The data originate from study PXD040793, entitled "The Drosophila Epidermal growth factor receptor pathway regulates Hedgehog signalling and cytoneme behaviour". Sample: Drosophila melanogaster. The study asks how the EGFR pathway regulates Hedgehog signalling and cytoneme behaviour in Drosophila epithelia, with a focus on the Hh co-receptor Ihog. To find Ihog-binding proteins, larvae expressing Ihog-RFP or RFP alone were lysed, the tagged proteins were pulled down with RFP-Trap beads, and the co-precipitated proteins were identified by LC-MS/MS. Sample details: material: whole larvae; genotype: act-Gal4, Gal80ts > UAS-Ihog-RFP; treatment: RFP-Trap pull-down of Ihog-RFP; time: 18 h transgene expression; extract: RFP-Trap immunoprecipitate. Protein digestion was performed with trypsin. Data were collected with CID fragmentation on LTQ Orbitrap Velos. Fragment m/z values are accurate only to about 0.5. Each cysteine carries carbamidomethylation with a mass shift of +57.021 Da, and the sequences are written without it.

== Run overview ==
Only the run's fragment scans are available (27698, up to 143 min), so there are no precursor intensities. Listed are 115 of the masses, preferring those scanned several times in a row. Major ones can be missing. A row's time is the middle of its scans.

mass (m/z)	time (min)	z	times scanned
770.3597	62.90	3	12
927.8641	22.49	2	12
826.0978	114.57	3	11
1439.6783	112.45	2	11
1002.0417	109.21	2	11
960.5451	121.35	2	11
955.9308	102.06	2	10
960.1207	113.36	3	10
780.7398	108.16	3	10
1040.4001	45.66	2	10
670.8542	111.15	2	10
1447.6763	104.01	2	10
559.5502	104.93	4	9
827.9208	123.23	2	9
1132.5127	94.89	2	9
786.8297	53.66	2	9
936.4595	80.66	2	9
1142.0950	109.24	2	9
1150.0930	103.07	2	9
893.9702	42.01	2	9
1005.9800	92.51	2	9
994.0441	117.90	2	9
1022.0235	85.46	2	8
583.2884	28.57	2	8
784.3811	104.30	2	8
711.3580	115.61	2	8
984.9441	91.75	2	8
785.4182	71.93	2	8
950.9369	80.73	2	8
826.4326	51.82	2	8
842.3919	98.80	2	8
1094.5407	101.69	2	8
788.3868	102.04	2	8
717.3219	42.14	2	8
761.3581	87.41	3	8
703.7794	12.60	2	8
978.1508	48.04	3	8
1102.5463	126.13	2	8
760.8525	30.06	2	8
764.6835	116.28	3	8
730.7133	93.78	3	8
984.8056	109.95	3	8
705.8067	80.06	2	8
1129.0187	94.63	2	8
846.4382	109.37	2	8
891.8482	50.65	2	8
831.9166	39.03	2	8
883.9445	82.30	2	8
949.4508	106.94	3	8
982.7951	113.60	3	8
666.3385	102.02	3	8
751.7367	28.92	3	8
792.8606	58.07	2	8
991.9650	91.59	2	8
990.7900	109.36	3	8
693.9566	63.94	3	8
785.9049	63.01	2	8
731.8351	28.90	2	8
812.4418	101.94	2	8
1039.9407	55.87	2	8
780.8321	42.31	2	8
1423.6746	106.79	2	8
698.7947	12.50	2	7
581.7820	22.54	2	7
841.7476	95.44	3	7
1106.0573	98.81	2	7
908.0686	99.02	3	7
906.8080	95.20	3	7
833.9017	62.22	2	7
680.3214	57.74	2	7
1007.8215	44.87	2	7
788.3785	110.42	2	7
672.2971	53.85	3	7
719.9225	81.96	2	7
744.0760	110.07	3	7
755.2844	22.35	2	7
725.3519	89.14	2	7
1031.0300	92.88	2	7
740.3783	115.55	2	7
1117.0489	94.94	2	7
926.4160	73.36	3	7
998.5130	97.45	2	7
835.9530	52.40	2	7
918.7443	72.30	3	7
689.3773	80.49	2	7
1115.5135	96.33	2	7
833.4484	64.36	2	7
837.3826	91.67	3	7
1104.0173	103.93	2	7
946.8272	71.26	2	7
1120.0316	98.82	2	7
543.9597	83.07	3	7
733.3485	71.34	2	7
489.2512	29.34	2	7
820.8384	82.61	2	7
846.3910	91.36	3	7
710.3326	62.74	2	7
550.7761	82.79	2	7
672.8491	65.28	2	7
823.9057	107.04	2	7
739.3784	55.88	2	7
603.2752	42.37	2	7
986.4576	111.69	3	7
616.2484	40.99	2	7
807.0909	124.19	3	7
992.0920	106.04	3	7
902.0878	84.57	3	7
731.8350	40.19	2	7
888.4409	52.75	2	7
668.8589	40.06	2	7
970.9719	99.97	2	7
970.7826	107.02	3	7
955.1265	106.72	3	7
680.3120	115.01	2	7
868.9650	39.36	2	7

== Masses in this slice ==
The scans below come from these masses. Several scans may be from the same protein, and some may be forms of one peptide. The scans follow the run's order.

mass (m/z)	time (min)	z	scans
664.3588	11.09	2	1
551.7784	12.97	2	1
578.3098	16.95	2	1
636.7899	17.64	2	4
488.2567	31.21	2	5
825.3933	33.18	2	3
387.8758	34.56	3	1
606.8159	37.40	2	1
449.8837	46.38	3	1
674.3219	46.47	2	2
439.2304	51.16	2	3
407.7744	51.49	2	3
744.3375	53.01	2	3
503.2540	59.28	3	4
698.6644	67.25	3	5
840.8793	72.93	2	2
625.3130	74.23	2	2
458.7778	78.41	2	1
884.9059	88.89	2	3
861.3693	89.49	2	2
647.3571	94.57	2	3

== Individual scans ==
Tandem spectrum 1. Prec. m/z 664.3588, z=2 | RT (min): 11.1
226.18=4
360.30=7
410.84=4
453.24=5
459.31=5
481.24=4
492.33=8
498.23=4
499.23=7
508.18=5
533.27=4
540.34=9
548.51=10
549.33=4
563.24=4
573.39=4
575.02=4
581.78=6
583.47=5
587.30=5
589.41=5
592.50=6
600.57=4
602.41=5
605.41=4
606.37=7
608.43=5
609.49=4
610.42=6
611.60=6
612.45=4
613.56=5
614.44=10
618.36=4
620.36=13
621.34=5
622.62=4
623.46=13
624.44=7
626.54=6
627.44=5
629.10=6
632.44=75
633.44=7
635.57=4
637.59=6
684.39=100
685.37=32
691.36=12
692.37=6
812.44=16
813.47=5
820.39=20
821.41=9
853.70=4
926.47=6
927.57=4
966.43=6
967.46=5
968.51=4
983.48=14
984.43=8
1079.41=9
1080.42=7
Putative IDs:
* SGSLGNKPQVANR: 0.99
Source protein: La-related protein 1 (larp, Q9VAW5)
Peak identities: 360.30 y3 | 459.31 y4 | 587.30 y5 | 684.39 y6 | 812.44 y7 | 926.47 y8 | 983.48 y9 | 492.33 y9++ | 968.51 b10 | 498.23 b6-H2O | 499.23 b6-NH3 | 685.37 y6 isotope | 813.47 y7 isotope | 927.57 y8 isotope | 984.43 y9 isotope

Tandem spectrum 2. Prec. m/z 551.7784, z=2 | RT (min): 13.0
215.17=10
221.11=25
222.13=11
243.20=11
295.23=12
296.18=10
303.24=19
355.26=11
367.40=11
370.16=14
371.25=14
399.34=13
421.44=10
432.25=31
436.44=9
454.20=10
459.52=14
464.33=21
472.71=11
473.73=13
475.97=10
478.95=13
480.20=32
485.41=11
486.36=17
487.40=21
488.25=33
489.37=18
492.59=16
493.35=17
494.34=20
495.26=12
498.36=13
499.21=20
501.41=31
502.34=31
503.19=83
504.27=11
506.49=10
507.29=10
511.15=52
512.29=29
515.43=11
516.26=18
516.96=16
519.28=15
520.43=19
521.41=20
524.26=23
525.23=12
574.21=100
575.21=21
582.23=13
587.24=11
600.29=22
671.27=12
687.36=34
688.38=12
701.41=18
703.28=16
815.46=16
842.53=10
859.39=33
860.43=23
Putative IDs:
* ASEQLAAEQR: 0.99
Source protein: Copper transport protein (Ctr1B, Q9VHS6)
Peak identities: 303.24 y2 | 432.25 y3 | 503.19 y4 | 574.21 y5 | 687.36 y6 | 815.46 y7 | 472.71 y8++ | 516.26 y9++ | 600.29 b6 | 671.27 b7 | 511.15 b5-H2O | 582.23 b6-H2O | 504.27 y4 isotope | 575.21 y5 isotope | 688.38 y6 isotope

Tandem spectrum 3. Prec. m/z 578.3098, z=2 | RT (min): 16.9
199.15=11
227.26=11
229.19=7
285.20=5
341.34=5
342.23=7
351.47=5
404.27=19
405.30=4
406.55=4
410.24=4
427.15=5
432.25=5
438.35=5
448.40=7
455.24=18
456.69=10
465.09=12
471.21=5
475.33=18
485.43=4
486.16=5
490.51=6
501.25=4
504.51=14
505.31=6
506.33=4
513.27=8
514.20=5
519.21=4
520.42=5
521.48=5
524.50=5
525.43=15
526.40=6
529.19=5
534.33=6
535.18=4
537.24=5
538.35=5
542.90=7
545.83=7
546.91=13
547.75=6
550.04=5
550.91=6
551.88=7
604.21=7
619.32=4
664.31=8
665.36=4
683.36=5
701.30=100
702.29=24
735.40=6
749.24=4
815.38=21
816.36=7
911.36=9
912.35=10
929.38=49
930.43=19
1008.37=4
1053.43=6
Putative IDs:
* IINNPEATQR: 0.99
Source protein: GM04645p (Ugt302C1, Q9VGT3)
Peak identities: 404.27 y3 | 475.33 y4 | 604.21 y5 | 701.30 y6 | 815.38 y7 | 929.38 y8 | 465.09 y8++ | 227.26 b2 | 341.34 b3 | 455.24 b4 | 285.20 y2-H2O | 683.36 y6-H2O | 911.36 y8-H2O | 912.35 y8-NH3 | 438.35 b4-NH3 | 534.33 b5-H2O | 664.31 b6-NH3 | 735.40 b7-NH3 | 199.15 a2 | 427.15 a4 | 405.30 y3 isotope | 665.36 b6-NH3 isotope | 702.29 y6 isotope | 816.36 y7 isotope | 930.43 y8 isotope

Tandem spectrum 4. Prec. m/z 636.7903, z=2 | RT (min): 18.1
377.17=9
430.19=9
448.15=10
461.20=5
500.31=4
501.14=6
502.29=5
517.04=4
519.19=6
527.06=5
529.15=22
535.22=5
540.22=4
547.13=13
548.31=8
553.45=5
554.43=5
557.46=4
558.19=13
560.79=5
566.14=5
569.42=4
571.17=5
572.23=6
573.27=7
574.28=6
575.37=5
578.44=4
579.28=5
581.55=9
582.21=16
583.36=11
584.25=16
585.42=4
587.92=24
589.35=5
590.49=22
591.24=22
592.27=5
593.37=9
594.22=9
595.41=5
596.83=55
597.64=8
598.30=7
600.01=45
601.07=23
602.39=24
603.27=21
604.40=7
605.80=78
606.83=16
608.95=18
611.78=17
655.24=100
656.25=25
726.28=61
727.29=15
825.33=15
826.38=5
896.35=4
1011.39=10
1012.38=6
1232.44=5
Putative IDs:
* TCDAVAPPPGCK: 0.99
Source protein: GEO09033p1 (BcDNA:LP01642, Q9VYV6)
Peak identities: 461.20 y4 | 558.19 y5 | 655.24 y6 | 726.28 y7 | 825.33 y8 | 896.35 y9 | 1011.39 y10 | 377.17 b3 | 448.15 b4 | 547.13 b5 | 540.22 y5-H2O | 430.19 b4-H2O | 529.15 b5-H2O | 519.19 a5 | 656.25 y6 isotope | 727.29 y7 isotope | 826.38 y8 isotope | 1012.38 y10 isotope

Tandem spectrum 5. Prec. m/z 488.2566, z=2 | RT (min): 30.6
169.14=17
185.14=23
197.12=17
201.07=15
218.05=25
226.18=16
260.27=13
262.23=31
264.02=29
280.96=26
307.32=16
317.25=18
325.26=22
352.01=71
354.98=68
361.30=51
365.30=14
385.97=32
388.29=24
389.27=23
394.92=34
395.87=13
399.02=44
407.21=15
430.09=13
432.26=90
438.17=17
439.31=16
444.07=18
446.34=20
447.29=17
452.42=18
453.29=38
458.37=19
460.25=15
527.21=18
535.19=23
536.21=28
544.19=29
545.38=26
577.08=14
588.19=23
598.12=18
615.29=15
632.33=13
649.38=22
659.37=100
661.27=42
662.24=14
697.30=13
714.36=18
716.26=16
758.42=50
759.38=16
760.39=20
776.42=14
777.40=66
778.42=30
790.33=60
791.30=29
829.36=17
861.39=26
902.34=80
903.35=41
Putative IDs:
* GCVNLAVSR: 0.99
Source protein: AP-2 complex subunit alpha (AP-2alpha, P91926)
Peak identities: 262.23 y2 | 361.30 y3 | 432.26 y4 | 545.38 y5 | 659.37 y6 | 758.42 y7 | 218.05 b2 | 317.25 b3 | 544.19 b5 | 615.29 b6 | 714.36 b7 | 527.21 b5-NH3 | 697.30 b7-NH3 | 759.38 y7 isotope

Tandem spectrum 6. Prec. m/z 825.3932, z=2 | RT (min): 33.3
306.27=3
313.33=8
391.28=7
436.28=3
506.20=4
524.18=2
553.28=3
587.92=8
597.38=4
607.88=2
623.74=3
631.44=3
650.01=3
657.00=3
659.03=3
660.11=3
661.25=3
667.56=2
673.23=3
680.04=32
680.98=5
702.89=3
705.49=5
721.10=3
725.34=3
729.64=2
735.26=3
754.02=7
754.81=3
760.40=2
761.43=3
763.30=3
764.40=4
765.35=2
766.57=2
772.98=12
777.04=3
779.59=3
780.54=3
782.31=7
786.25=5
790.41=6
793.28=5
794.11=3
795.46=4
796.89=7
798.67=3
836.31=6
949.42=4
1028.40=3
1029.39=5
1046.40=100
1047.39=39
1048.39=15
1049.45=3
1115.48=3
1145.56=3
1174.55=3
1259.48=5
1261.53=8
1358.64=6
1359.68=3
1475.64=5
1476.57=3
Putative IDs:
* SGFPSKPITNDDTDR: 0.99
Source protein: Coatomer subunit beta (betaCOP, P45437)
Peak identities: 391.28 y3 | 506.20 y4 | 735.26 y6 | 836.31 y7 | 949.42 y8 | 1046.40 y9 | 1174.55 y10 | 587.92 y10++ | 1261.53 y11 | 1358.64 y12 | 680.04 y12++ | 1259.48 b12 | 1475.64 b14 | 1028.40 y9-H2O | 772.98 y14-H2O++ | 1047.39 y9 isotope | 1359.68 y12 isotope | 1476.57 b14 isotope

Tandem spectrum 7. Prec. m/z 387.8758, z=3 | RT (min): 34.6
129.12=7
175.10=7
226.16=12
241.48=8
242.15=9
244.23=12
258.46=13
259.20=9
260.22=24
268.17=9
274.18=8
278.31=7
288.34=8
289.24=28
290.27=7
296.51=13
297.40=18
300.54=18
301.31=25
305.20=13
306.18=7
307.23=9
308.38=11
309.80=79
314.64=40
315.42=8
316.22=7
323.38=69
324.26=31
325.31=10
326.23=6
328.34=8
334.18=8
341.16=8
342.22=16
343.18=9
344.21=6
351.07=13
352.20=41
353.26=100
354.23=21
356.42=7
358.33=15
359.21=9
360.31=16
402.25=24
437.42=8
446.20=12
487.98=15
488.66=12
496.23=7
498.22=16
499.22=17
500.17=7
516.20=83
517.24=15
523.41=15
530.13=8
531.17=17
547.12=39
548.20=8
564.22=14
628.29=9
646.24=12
Putative IDs:
* QRDFVNINR: 0.99
Source protein: GEO09033p1 (BcDNA:LP01642, Q9VYV6)
Peak identities: 175.10 y1 | 289.24 y2 | 402.25 y3 | 516.20 y4 | 308.38 y5++ | 547.12 b4 | 274.18 b4++ | 646.24 b5 | 323.38 b5++ | 437.42 b7++ | 314.64 b5-H2O++ | 548.20 b4 isotope

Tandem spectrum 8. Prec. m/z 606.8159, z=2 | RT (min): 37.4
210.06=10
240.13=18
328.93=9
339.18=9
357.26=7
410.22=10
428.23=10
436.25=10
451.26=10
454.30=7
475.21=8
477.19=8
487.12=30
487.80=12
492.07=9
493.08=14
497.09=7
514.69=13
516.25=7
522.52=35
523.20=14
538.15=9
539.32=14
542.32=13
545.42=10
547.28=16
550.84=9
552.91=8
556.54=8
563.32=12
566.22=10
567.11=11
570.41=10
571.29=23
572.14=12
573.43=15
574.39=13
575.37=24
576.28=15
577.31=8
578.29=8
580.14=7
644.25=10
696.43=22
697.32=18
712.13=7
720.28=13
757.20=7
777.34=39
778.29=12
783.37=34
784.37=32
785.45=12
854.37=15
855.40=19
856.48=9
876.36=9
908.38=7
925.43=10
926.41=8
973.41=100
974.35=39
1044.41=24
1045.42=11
Putative IDs:
* PAAPVGLSETDR: 0.80
Source protein: LD34147p (Dmel\CG5080, Q7K3E2), if the peptide is right
Peak identities: 720.28 y6 | 777.34 y7 | 876.36 y8 | 973.41 y9 | 1044.41 y10 | 522.52 y10++ | 240.13 b3 | 436.25 b5 | 493.08 b6 | 475.21 b6-H2O | 578.29 a7 | 778.29 y7 isotope | 974.35 y9 isotope | 1045.42 y10 isotope

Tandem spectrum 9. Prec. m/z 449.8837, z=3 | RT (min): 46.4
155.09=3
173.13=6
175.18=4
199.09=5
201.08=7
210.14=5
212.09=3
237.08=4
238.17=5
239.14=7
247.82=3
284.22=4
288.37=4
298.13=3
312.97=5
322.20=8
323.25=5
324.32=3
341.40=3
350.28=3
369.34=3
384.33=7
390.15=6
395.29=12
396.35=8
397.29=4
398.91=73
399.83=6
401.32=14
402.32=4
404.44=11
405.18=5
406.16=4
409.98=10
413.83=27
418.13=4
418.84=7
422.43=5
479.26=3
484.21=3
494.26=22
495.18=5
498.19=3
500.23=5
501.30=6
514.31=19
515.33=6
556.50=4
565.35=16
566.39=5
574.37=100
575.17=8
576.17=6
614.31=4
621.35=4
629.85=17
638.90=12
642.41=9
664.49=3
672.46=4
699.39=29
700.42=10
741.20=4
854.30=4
Putative IDs:
* AECHADGLVTFK: 0.99
Source protein: GEO09033p1 (BcDNA:LP01642, Q9VYV6)
Peak identities: 395.29 y3 | 664.49 y6 | 574.37 y10++ | 638.90 y11++ | 201.08 b2 | 498.19 b4 | 741.20 b7 | 854.30 b8 | 565.35 y10-H2O++ | 629.85 y11-H2O++ | 173.13 a2 | 494.26 y4 or y9++

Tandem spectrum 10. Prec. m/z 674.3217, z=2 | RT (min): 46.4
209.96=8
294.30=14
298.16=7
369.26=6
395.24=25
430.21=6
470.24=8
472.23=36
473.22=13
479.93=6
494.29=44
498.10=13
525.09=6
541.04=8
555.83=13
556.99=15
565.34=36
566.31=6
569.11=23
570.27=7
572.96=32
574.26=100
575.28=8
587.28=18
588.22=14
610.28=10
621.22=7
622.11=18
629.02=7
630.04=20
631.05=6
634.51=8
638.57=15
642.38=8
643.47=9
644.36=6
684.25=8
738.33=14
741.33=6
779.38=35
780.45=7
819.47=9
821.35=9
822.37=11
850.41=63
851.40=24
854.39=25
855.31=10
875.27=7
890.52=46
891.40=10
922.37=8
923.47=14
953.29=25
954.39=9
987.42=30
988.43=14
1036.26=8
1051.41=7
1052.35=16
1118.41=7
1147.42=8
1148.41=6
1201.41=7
The same neutral mass as scan 9, in a different charge state and at about the same time. The peaks in common include scan 9's b4, b7, b8, y3 and y10++.
Putative IDs:
* AECHADGLVTFK: 0.99
Source protein: GEO09033p1 (BcDNA:LP01642, Q9VYV6)
Peak identities: 294.30 y2 | 395.24 y3 | 494.29 y4 | 779.38 y7 | 850.41 y8 | 987.42 y9 | 1147.42 y10 | 574.26 y10++ | 498.10 b4 | 569.11 b5 | 684.25 b6 | 741.33 b7 | 854.39 b8 | 953.29 b9 | 1201.41 b11 | 565.34 y10-H2O++ | 479.93 b4-H2O | 1036.26 b10-H2O | 470.24 a4 | 541.04 a5 | 570.27 b5 isotope | 780.45 y7 isotope | 851.40 y8 isotope | 855.31 b8 isotope | 954.39 b9 isotope | 988.43 y9 isotope | 1148.41 y10 isotope

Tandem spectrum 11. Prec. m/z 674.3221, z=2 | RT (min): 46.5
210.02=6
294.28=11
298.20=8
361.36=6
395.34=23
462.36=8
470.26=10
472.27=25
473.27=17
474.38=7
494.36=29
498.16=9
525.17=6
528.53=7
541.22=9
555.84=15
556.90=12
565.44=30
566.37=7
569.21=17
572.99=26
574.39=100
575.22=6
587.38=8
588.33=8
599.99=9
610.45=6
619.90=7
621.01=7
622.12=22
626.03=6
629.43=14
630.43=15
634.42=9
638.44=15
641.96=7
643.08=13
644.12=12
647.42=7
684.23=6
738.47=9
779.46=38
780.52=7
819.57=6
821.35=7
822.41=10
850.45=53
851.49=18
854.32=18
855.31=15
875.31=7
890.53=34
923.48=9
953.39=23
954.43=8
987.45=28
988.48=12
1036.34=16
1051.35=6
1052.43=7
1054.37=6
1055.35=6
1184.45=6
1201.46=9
Same neutral mass as scan 9, at another charge and at about the same time. The peaks in common include scan 9's b4, b8, y3 and y10++.
Putative IDs:
* AECHADGLVTFK: 0.99
Source protein: GEO09033p1 (BcDNA:LP01642, Q9VYV6)
Peak identities: 294.28 y2 | 395.34 y3 | 779.46 y7 | 850.45 y8 | 987.45 y9 | 574.39 y10++ | 498.16 b4 | 569.21 b5 | 684.23 b6 | 854.32 b8 | 953.39 b9 | 1054.37 b10 | 1201.46 b11 | 647.42 y6-NH3 | 565.44 y10-H2O++ | 1036.34 b10-H2O | 1184.45 b11-NH3 | 470.26 a4 | 541.22 a5 | 494.36 y4 or y9++ | 780.52 y7 isotope | 851.49 y8 isotope | 954.43 b9 isotope | 988.48 y9 isotope

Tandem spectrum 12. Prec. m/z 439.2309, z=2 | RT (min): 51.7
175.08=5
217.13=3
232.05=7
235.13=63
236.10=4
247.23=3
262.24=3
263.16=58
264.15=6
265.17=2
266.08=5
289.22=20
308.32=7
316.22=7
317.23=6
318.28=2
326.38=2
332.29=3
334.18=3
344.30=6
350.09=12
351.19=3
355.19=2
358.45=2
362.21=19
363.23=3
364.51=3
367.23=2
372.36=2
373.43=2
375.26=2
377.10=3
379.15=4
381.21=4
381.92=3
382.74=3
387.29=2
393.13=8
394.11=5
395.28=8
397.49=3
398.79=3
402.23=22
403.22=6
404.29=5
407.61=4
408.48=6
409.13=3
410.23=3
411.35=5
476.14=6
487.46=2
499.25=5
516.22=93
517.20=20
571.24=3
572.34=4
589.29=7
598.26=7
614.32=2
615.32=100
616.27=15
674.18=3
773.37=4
Compared with scan 7, the neutral mass is about 284.16 Da lighter. Shared peaks include scan 7's y1, y2, y3 and y4. Shifted by that mass: that scan's b4 to 263.16 (b2 here), b5 to 362.21 (b3 here).
Putative IDs:
* DFVNINR: 0.99
Source protein: GEO09033p1 (BcDNA:LP01642, Q9VYV6)
Peak identities: 175.08 y1 | 289.22 y2 | 402.23 y3 | 516.22 y4 | 615.32 y5 | 263.16 b2 | 362.21 b3 | 476.14 b4 | 589.29 b5 | 499.25 y4-NH3 | 571.24 b5-H2O | 572.34 b5-NH3 | 235.13 a2 | 334.18 a3 | 363.23 b3 isotope | 403.22 y3 isotope | 517.20 y4 isotope | 616.27 y5 isotope

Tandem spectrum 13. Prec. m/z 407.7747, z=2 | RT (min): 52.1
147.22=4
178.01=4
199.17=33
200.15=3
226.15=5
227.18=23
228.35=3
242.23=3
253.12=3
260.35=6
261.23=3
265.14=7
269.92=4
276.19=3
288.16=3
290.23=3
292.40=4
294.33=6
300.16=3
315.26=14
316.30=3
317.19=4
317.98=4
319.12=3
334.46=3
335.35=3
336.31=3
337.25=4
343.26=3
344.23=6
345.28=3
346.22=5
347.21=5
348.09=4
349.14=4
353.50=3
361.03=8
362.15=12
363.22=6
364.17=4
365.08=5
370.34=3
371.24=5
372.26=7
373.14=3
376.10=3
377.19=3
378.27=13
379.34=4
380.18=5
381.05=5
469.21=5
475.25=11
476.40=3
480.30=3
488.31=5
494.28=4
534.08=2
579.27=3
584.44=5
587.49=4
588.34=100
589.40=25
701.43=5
Putative IDs:
* LIIQSIK: 0.98
Source protein: AP-2 complex subunit alpha (AP-2alpha, P91926)
Peak identities: 347.21 y3 | 475.25 y4 | 588.34 y5 | 701.43 y6 | 227.18 b2 | 199.17 a2 | 476.40 y4 isotope | 589.40 y5 isotope

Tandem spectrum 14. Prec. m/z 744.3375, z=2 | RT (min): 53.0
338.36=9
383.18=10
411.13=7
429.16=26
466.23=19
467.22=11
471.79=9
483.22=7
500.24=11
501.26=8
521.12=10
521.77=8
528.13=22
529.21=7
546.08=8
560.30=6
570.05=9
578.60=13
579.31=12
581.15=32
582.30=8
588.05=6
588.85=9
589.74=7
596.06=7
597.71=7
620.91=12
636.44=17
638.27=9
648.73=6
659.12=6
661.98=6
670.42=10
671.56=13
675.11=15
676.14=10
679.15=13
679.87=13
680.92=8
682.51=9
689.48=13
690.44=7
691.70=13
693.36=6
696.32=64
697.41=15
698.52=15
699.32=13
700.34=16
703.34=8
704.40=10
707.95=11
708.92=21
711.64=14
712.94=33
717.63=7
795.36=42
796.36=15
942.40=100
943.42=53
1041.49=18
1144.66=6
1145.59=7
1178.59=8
Putative IDs:
* ESDDVFVDDKYR: 0.99
Source protein: Rho GTPase-activating protein Graf (Graf, X2JDY8)
Peak identities: 466.23 y3 | 581.15 y4 | 696.32 y5 | 795.36 y6 | 942.40 y7 | 471.79 y7++ | 1041.49 y8 | 636.44 y10++ | 679.87 y11++ | 546.08 b5 | 693.36 b6 | 429.16 b4-H2O | 528.13 b5-H2O | 529.21 b5-H2O isotope | 582.30 y4 isotope | 697.41 y5 isotope | 796.36 y6 isotope | 943.42 y7 isotope

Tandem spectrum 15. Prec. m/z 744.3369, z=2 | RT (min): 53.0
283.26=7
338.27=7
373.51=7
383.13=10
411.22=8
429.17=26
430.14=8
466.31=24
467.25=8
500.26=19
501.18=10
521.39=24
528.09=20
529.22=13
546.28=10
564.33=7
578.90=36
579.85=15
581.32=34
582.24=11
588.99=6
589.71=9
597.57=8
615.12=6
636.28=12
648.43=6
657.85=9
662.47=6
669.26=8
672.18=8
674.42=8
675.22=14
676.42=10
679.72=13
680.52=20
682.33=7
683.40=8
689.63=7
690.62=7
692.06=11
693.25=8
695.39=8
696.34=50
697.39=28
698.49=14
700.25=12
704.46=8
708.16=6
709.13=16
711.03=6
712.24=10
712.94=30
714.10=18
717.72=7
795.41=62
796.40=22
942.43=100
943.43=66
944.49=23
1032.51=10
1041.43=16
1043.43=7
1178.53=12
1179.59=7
The same precursor as scan 14 and at about the same time. Shared peaks include that scan's b5, y3, y4, y5, y6, y7, y8 and y10++.
Putative IDs:
* ESDDVFVDDKYR: 0.99
Source protein: Rho GTPase-activating protein Graf (Graf, X2JDY8)
Peak identities: 338.27 y2 | 466.31 y3 | 581.32 y4 | 696.34 y5 | 795.41 y6 | 942.43 y7 | 1041.43 y8 | 521.39 y8++ | 578.90 y9++ | 636.28 y10++ | 546.28 b5 | 564.33 y4-NH3 | 429.17 b4-H2O | 675.22 b6-H2O | 430.14 b4-H2O isotope | 467.25 y3 isotope | 582.24 y4 isotope | 697.39 y5 isotope | 796.40 y6 isotope | 943.43 y7 isotope

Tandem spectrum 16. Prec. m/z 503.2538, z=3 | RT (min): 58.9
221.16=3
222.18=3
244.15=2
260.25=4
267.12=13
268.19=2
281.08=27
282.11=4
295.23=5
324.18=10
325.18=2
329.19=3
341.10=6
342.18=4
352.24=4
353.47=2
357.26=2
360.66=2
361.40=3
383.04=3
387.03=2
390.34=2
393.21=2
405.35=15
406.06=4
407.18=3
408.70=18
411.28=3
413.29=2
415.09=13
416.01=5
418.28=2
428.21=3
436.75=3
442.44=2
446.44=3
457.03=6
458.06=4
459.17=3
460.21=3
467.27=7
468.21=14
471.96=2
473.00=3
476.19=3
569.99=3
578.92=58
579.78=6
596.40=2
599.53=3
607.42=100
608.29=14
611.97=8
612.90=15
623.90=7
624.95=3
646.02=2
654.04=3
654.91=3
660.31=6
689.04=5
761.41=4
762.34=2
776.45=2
Putative IDs: none found

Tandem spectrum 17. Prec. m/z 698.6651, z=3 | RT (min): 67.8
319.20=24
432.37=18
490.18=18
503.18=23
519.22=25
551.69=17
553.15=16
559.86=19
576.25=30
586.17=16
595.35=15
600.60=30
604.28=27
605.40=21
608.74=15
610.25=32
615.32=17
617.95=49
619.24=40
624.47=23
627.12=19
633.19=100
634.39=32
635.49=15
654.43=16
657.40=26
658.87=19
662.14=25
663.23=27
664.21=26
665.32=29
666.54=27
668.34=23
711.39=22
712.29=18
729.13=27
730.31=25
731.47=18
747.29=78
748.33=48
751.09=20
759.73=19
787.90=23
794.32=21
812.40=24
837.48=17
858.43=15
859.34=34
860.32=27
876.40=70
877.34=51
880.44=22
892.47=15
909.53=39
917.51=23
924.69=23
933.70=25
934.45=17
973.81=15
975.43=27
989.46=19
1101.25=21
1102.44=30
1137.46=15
Putative IDs:
* EVGKDSLTCEVENGGSLGSR: 0.99
Source protein: Pyruvate kinase (Pyk, O62619)
Peak identities: 319.20 y3 | 519.22 y5 | 576.25 y6 | 633.19 y7 | 747.29 y8 | 876.40 y9 | 975.43 y10 | 933.70 y18++ | 610.25 b11++ | 759.73 b14++ | 859.34 y9-NH3 | 812.40 b8-H2O | 748.33 y8 isotope | 877.34 y9 isotope

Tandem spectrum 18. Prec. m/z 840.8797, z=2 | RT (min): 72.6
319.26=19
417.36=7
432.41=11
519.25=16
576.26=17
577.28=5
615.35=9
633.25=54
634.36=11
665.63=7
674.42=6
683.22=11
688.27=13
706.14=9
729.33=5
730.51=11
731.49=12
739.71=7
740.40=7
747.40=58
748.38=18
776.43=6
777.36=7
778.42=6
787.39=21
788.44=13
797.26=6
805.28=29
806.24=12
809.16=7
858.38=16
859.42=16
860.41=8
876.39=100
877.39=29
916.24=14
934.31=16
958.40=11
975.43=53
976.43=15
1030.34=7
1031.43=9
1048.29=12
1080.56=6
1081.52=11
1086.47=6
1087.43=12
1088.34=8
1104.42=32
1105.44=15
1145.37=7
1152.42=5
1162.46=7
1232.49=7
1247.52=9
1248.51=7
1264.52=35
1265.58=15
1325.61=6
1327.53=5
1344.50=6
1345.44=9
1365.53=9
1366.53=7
Against scan 17, the neutral mass is about 413.23 Da lighter. Recurring here: scan 17's y3, y5, y6, y7, y8, y9 and y10.
Putative IDs:
* DSLTCEVENGGSLGSR: 0.99
Source protein: Pyruvate kinase (Pyk, O62619)
Peak identities: 319.26 y3 | 432.41 y4 | 519.25 y5 | 576.26 y6 | 633.25 y7 | 747.40 y8 | 876.39 y9 | 975.43 y10 | 1104.42 y11 | 1264.52 y12 | 1365.53 y13 | 683.22 y13++ | 739.71 y14++ | 706.14 b6 | 805.28 b7 | 934.31 b8 | 1048.29 b9 | 1105.44 b10 | 1162.46 b11 | 615.35 y7-H2O | 729.33 y8-H2O | 858.38 y9-H2O | 859.42 y9-NH3 | 958.40 y10-NH3 | 1086.47 y11-H2O | 1247.52 y12-NH3 | 674.42 y13-H2O++ | 688.27 b6-H2O | 787.39 b7-H2O | 916.24 b8-H2O | 1030.34 b9-H2O | 1031.43 b9-NH3 | 1145.37 b11-NH3 | 1232.49 b12-NH3 | 1344.50 b13-H2O | 1345.44 b13-NH3 | 777.36 a7 | 1087.43 b10-H2O or y11-NH3 | 634.36 y7 isotope | 748.38 y8 isotope | 788.44 b7-H2O isotope | 806.24 b7 isotope | 860.41 y9-NH3 isotope | 877.39 y9 isotope | 976.43 y10 isotope | 1248.51 y12-NH3 isotope | 1265.58 y12 isotope | 1366.53 y13 isotope

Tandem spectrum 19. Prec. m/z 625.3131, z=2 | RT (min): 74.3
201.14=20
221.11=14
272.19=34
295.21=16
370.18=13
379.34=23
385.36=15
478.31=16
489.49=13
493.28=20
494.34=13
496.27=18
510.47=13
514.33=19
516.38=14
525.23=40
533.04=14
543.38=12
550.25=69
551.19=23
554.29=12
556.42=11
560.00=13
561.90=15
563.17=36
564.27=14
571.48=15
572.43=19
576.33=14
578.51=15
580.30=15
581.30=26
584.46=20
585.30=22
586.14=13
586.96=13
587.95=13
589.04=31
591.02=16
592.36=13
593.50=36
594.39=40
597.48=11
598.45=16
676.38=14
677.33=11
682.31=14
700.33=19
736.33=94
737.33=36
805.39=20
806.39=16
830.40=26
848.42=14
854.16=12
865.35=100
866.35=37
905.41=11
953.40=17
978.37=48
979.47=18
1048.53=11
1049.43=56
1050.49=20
Putative IDs:
* SLALEDAGNGFR: 0.99
Source protein: La-related protein 1 (larp, Q9VAW5)
Peak identities: 379.34 y3 | 493.28 y4 | 550.25 y5 | 736.33 y7 | 865.35 y8 | 978.37 y9 | 1049.43 y10 | 525.23 y10++ | 201.14 b2 | 272.19 b3 | 385.36 b4 | 514.33 b5 | 700.33 b7 | 496.27 b5-H2O | 682.31 b7-H2O | 551.19 y5 isotope | 737.33 y7 isotope | 866.35 y8 isotope | 979.47 y9 isotope | 1050.49 y10 isotope

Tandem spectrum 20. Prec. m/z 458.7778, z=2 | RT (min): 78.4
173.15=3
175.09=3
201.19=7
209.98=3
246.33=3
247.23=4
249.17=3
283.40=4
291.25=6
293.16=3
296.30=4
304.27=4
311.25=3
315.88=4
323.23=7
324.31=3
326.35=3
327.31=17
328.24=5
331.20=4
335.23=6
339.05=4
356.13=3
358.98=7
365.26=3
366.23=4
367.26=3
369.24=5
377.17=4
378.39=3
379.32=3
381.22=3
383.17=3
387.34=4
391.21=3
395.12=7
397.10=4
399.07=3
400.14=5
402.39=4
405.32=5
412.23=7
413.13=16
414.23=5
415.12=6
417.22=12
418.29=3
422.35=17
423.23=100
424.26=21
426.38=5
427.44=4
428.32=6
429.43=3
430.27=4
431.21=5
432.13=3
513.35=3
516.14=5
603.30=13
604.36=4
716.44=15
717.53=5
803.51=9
Putative IDs:
* ISLSVLER: 0.99
Source protein: C-1-tetrahydrofolate synthase, cytoplasmic (pug, O96553)
Peak identities: 175.09 y1 | 304.27 y2 | 417.22 y3 | 603.30 y5 | 716.44 y6 | 803.51 y7 | 201.19 b2 | 173.15 a2 | 418.29 y3 isotope | 604.36 y5 isotope | 717.53 y6 isotope

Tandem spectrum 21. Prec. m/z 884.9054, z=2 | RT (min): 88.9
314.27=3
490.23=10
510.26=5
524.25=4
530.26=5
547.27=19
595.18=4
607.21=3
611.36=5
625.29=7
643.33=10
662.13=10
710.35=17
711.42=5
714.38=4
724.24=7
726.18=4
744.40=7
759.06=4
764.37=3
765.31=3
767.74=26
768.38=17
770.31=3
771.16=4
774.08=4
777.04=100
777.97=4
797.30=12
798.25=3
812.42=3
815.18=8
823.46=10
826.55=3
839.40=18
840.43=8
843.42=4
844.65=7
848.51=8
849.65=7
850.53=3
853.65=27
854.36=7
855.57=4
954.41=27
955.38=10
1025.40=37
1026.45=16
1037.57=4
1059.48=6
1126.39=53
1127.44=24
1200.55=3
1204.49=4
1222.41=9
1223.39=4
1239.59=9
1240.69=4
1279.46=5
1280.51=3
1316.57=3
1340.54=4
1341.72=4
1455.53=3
Putative IDs:
* TDPDTLTADEYGPFAR: 0.99
Source protein: C-1-tetrahydrofolate synthase, cytoplasmic (pug, O96553)
Peak identities: 490.23 y4 | 547.27 y5 | 710.35 y6 | 839.40 y7 | 954.41 y8 | 1025.40 y9 | 1126.39 y10 | 1239.59 y11 | 1340.54 y12 | 777.04 y14++ | 643.33 b6 | 744.40 b7 | 1059.48 b10 | 1222.41 b11 | 1279.46 b12 | 767.74 y14-H2O++ | 625.29 b6-H2O | 797.30 b8-H2O | 1204.49 b11-H2O | 711.42 y6 isotope | 798.25 b8-H2O isotope | 840.43 y7 isotope | 955.38 y8 isotope | 1026.45 y9 isotope | 1127.44 y10 isotope | 1223.39 b11 isotope | 1240.69 y11 isotope | 1280.51 b12 isotope | 1341.72 y12 isotope

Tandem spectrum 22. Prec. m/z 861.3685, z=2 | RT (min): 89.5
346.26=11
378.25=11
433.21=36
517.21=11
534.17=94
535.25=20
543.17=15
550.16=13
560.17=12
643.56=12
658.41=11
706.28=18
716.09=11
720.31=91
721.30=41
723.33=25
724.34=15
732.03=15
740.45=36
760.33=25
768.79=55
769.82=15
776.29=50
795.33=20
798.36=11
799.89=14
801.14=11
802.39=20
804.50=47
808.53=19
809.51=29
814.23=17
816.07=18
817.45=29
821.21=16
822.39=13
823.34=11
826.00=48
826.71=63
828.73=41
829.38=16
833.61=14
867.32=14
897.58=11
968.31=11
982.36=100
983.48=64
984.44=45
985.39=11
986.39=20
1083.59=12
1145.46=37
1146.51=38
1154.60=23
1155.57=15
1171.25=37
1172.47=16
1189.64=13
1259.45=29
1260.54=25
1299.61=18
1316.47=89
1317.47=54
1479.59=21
Putative IDs:
* NAGYGNYDFWTSGNR: 0.99
Source protein: MIP03875p (nw, C3KGN2)
Peak identities: 346.26 y3 | 433.21 y4 | 534.17 y5 | 720.31 y6 | 867.32 y7 | 982.36 y8 | 1145.46 y9 | 1259.45 y10 | 1316.47 y11 | 1479.59 y12 | 740.45 y12++ | 768.79 y13++ | 804.50 y14++ | 517.21 y5-NH3 | 560.17 b6-NH3 | 535.25 y5 isotope | 721.30 y6 isotope | 983.48 y8 isotope | 1260.54 y10 isotope | 1317.47 y11 isotope

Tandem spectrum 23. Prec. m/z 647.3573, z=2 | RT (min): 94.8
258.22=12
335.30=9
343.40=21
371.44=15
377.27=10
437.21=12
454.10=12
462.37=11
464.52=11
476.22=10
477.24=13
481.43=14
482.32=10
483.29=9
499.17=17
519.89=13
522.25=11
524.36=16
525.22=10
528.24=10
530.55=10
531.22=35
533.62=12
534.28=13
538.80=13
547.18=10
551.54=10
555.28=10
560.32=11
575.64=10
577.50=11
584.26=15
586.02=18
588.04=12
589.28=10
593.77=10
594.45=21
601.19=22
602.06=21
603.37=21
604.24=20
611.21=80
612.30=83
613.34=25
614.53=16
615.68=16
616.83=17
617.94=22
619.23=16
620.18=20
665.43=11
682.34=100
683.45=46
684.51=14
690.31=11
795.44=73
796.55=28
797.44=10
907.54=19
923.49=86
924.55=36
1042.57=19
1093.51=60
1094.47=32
Putative IDs:
* SLGLQLASFETK: 0.99
Source protein: MIP03875p (nw, C3KGN2)
Peak identities: 377.27 y3 | 524.36 y4 | 611.21 y5 | 682.34 y6 | 795.44 y7 | 923.49 y8 | 462.37 y8++ | 1093.51 y10 | 258.22 b3 | 499.17 b5 | 612.30 b6 | 665.43 b7-H2O | 613.34 b6 isotope | 796.55 y7 isotope | 924.55 y8 isotope | 1094.47 y10 isotope

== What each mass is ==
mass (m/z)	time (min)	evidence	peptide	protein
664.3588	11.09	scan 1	SGSLGNKPQVANR	larp
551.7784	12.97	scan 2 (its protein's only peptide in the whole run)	ASEQLAAEQR	Ctr1B (rests on one peptide)
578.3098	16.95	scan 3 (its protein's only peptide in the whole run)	IINNPEATQR	Ugt302C1 (rests on one peptide)
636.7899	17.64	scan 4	TCDAVAPPPGCK	GEO09033p1 (Q9VYV6)
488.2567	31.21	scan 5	GCVNLAVSR	AP-2alpha
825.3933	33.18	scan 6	SGFPSKPITNDDTDR	betaCOP
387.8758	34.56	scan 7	QRDFVNINR	GEO09033p1 (Q9VYV6)
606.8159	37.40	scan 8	PAAPVGLSETDR (uncertain)	LD34147p (Q7K3E2), if the peptide is right
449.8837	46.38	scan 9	AECHADGLVTFK	GEO09033p1 (Q9VYV6)
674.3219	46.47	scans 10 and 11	AECHADGLVTFK	GEO09033p1 (Q9VYV6)
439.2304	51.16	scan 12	DFVNINR	GEO09033p1 (Q9VYV6)
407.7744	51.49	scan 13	LIIQSIK	AP-2alpha
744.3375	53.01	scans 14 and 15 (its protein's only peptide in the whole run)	ESDDVFVDDKYR	Graf (rests on one peptide)
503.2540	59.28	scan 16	unknown	-
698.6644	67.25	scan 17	EVGKDSLTCEVENGGSLGSR	Pyk
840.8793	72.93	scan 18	DSLTCEVENGGSLGSR	Pyk
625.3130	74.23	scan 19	SLALEDAGNGFR	larp
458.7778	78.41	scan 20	ISLSVLER	pug
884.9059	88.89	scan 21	TDPDTLTADEYGPFAR	pug
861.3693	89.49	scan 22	NAGYGNYDFWTSGNR	MIP03875p (C3KGN2)
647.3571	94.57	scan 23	SLGLQLASFETK	MIP03875p (C3KGN2)

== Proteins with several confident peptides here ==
- Scans 1 and 19: 2 peptides of La-related protein 1 (larp, Q9VAW5). These scans cover residues 1394-1405 and 1585-1597 of its 1673 residues.
- Scans 4, 7, 9, 10, 11 and 12: 4 peptides of GEO09033p1 (BcDNA:LP01642, Q9VYV6). These scans cover residues 66-98 of its 114 residues.
- Scans 5 and 13: 2 peptides of AP-2 complex subunit alpha (AP-2alpha, P91926). These scans cover residues 110-116 and 223-231 of its 940 residues.
- Scans 17 and 18: 2 peptides of Pyruvate kinase (Pyk, O62619). These scans cover residues 190-209 of its 533 residues.
- Scans 20 and 21: 2 peptides of C-1-tetrahydrofolate synthase, cytoplasmic (pug, O96553). These scans cover residues 388-395 and 538-553 of its 968 residues.
- Scans 22 and 23: 2 peptides of MIP03875p (nw, C3KGN2). These scans cover residues 54-65 and 77-91 of its 491 residues.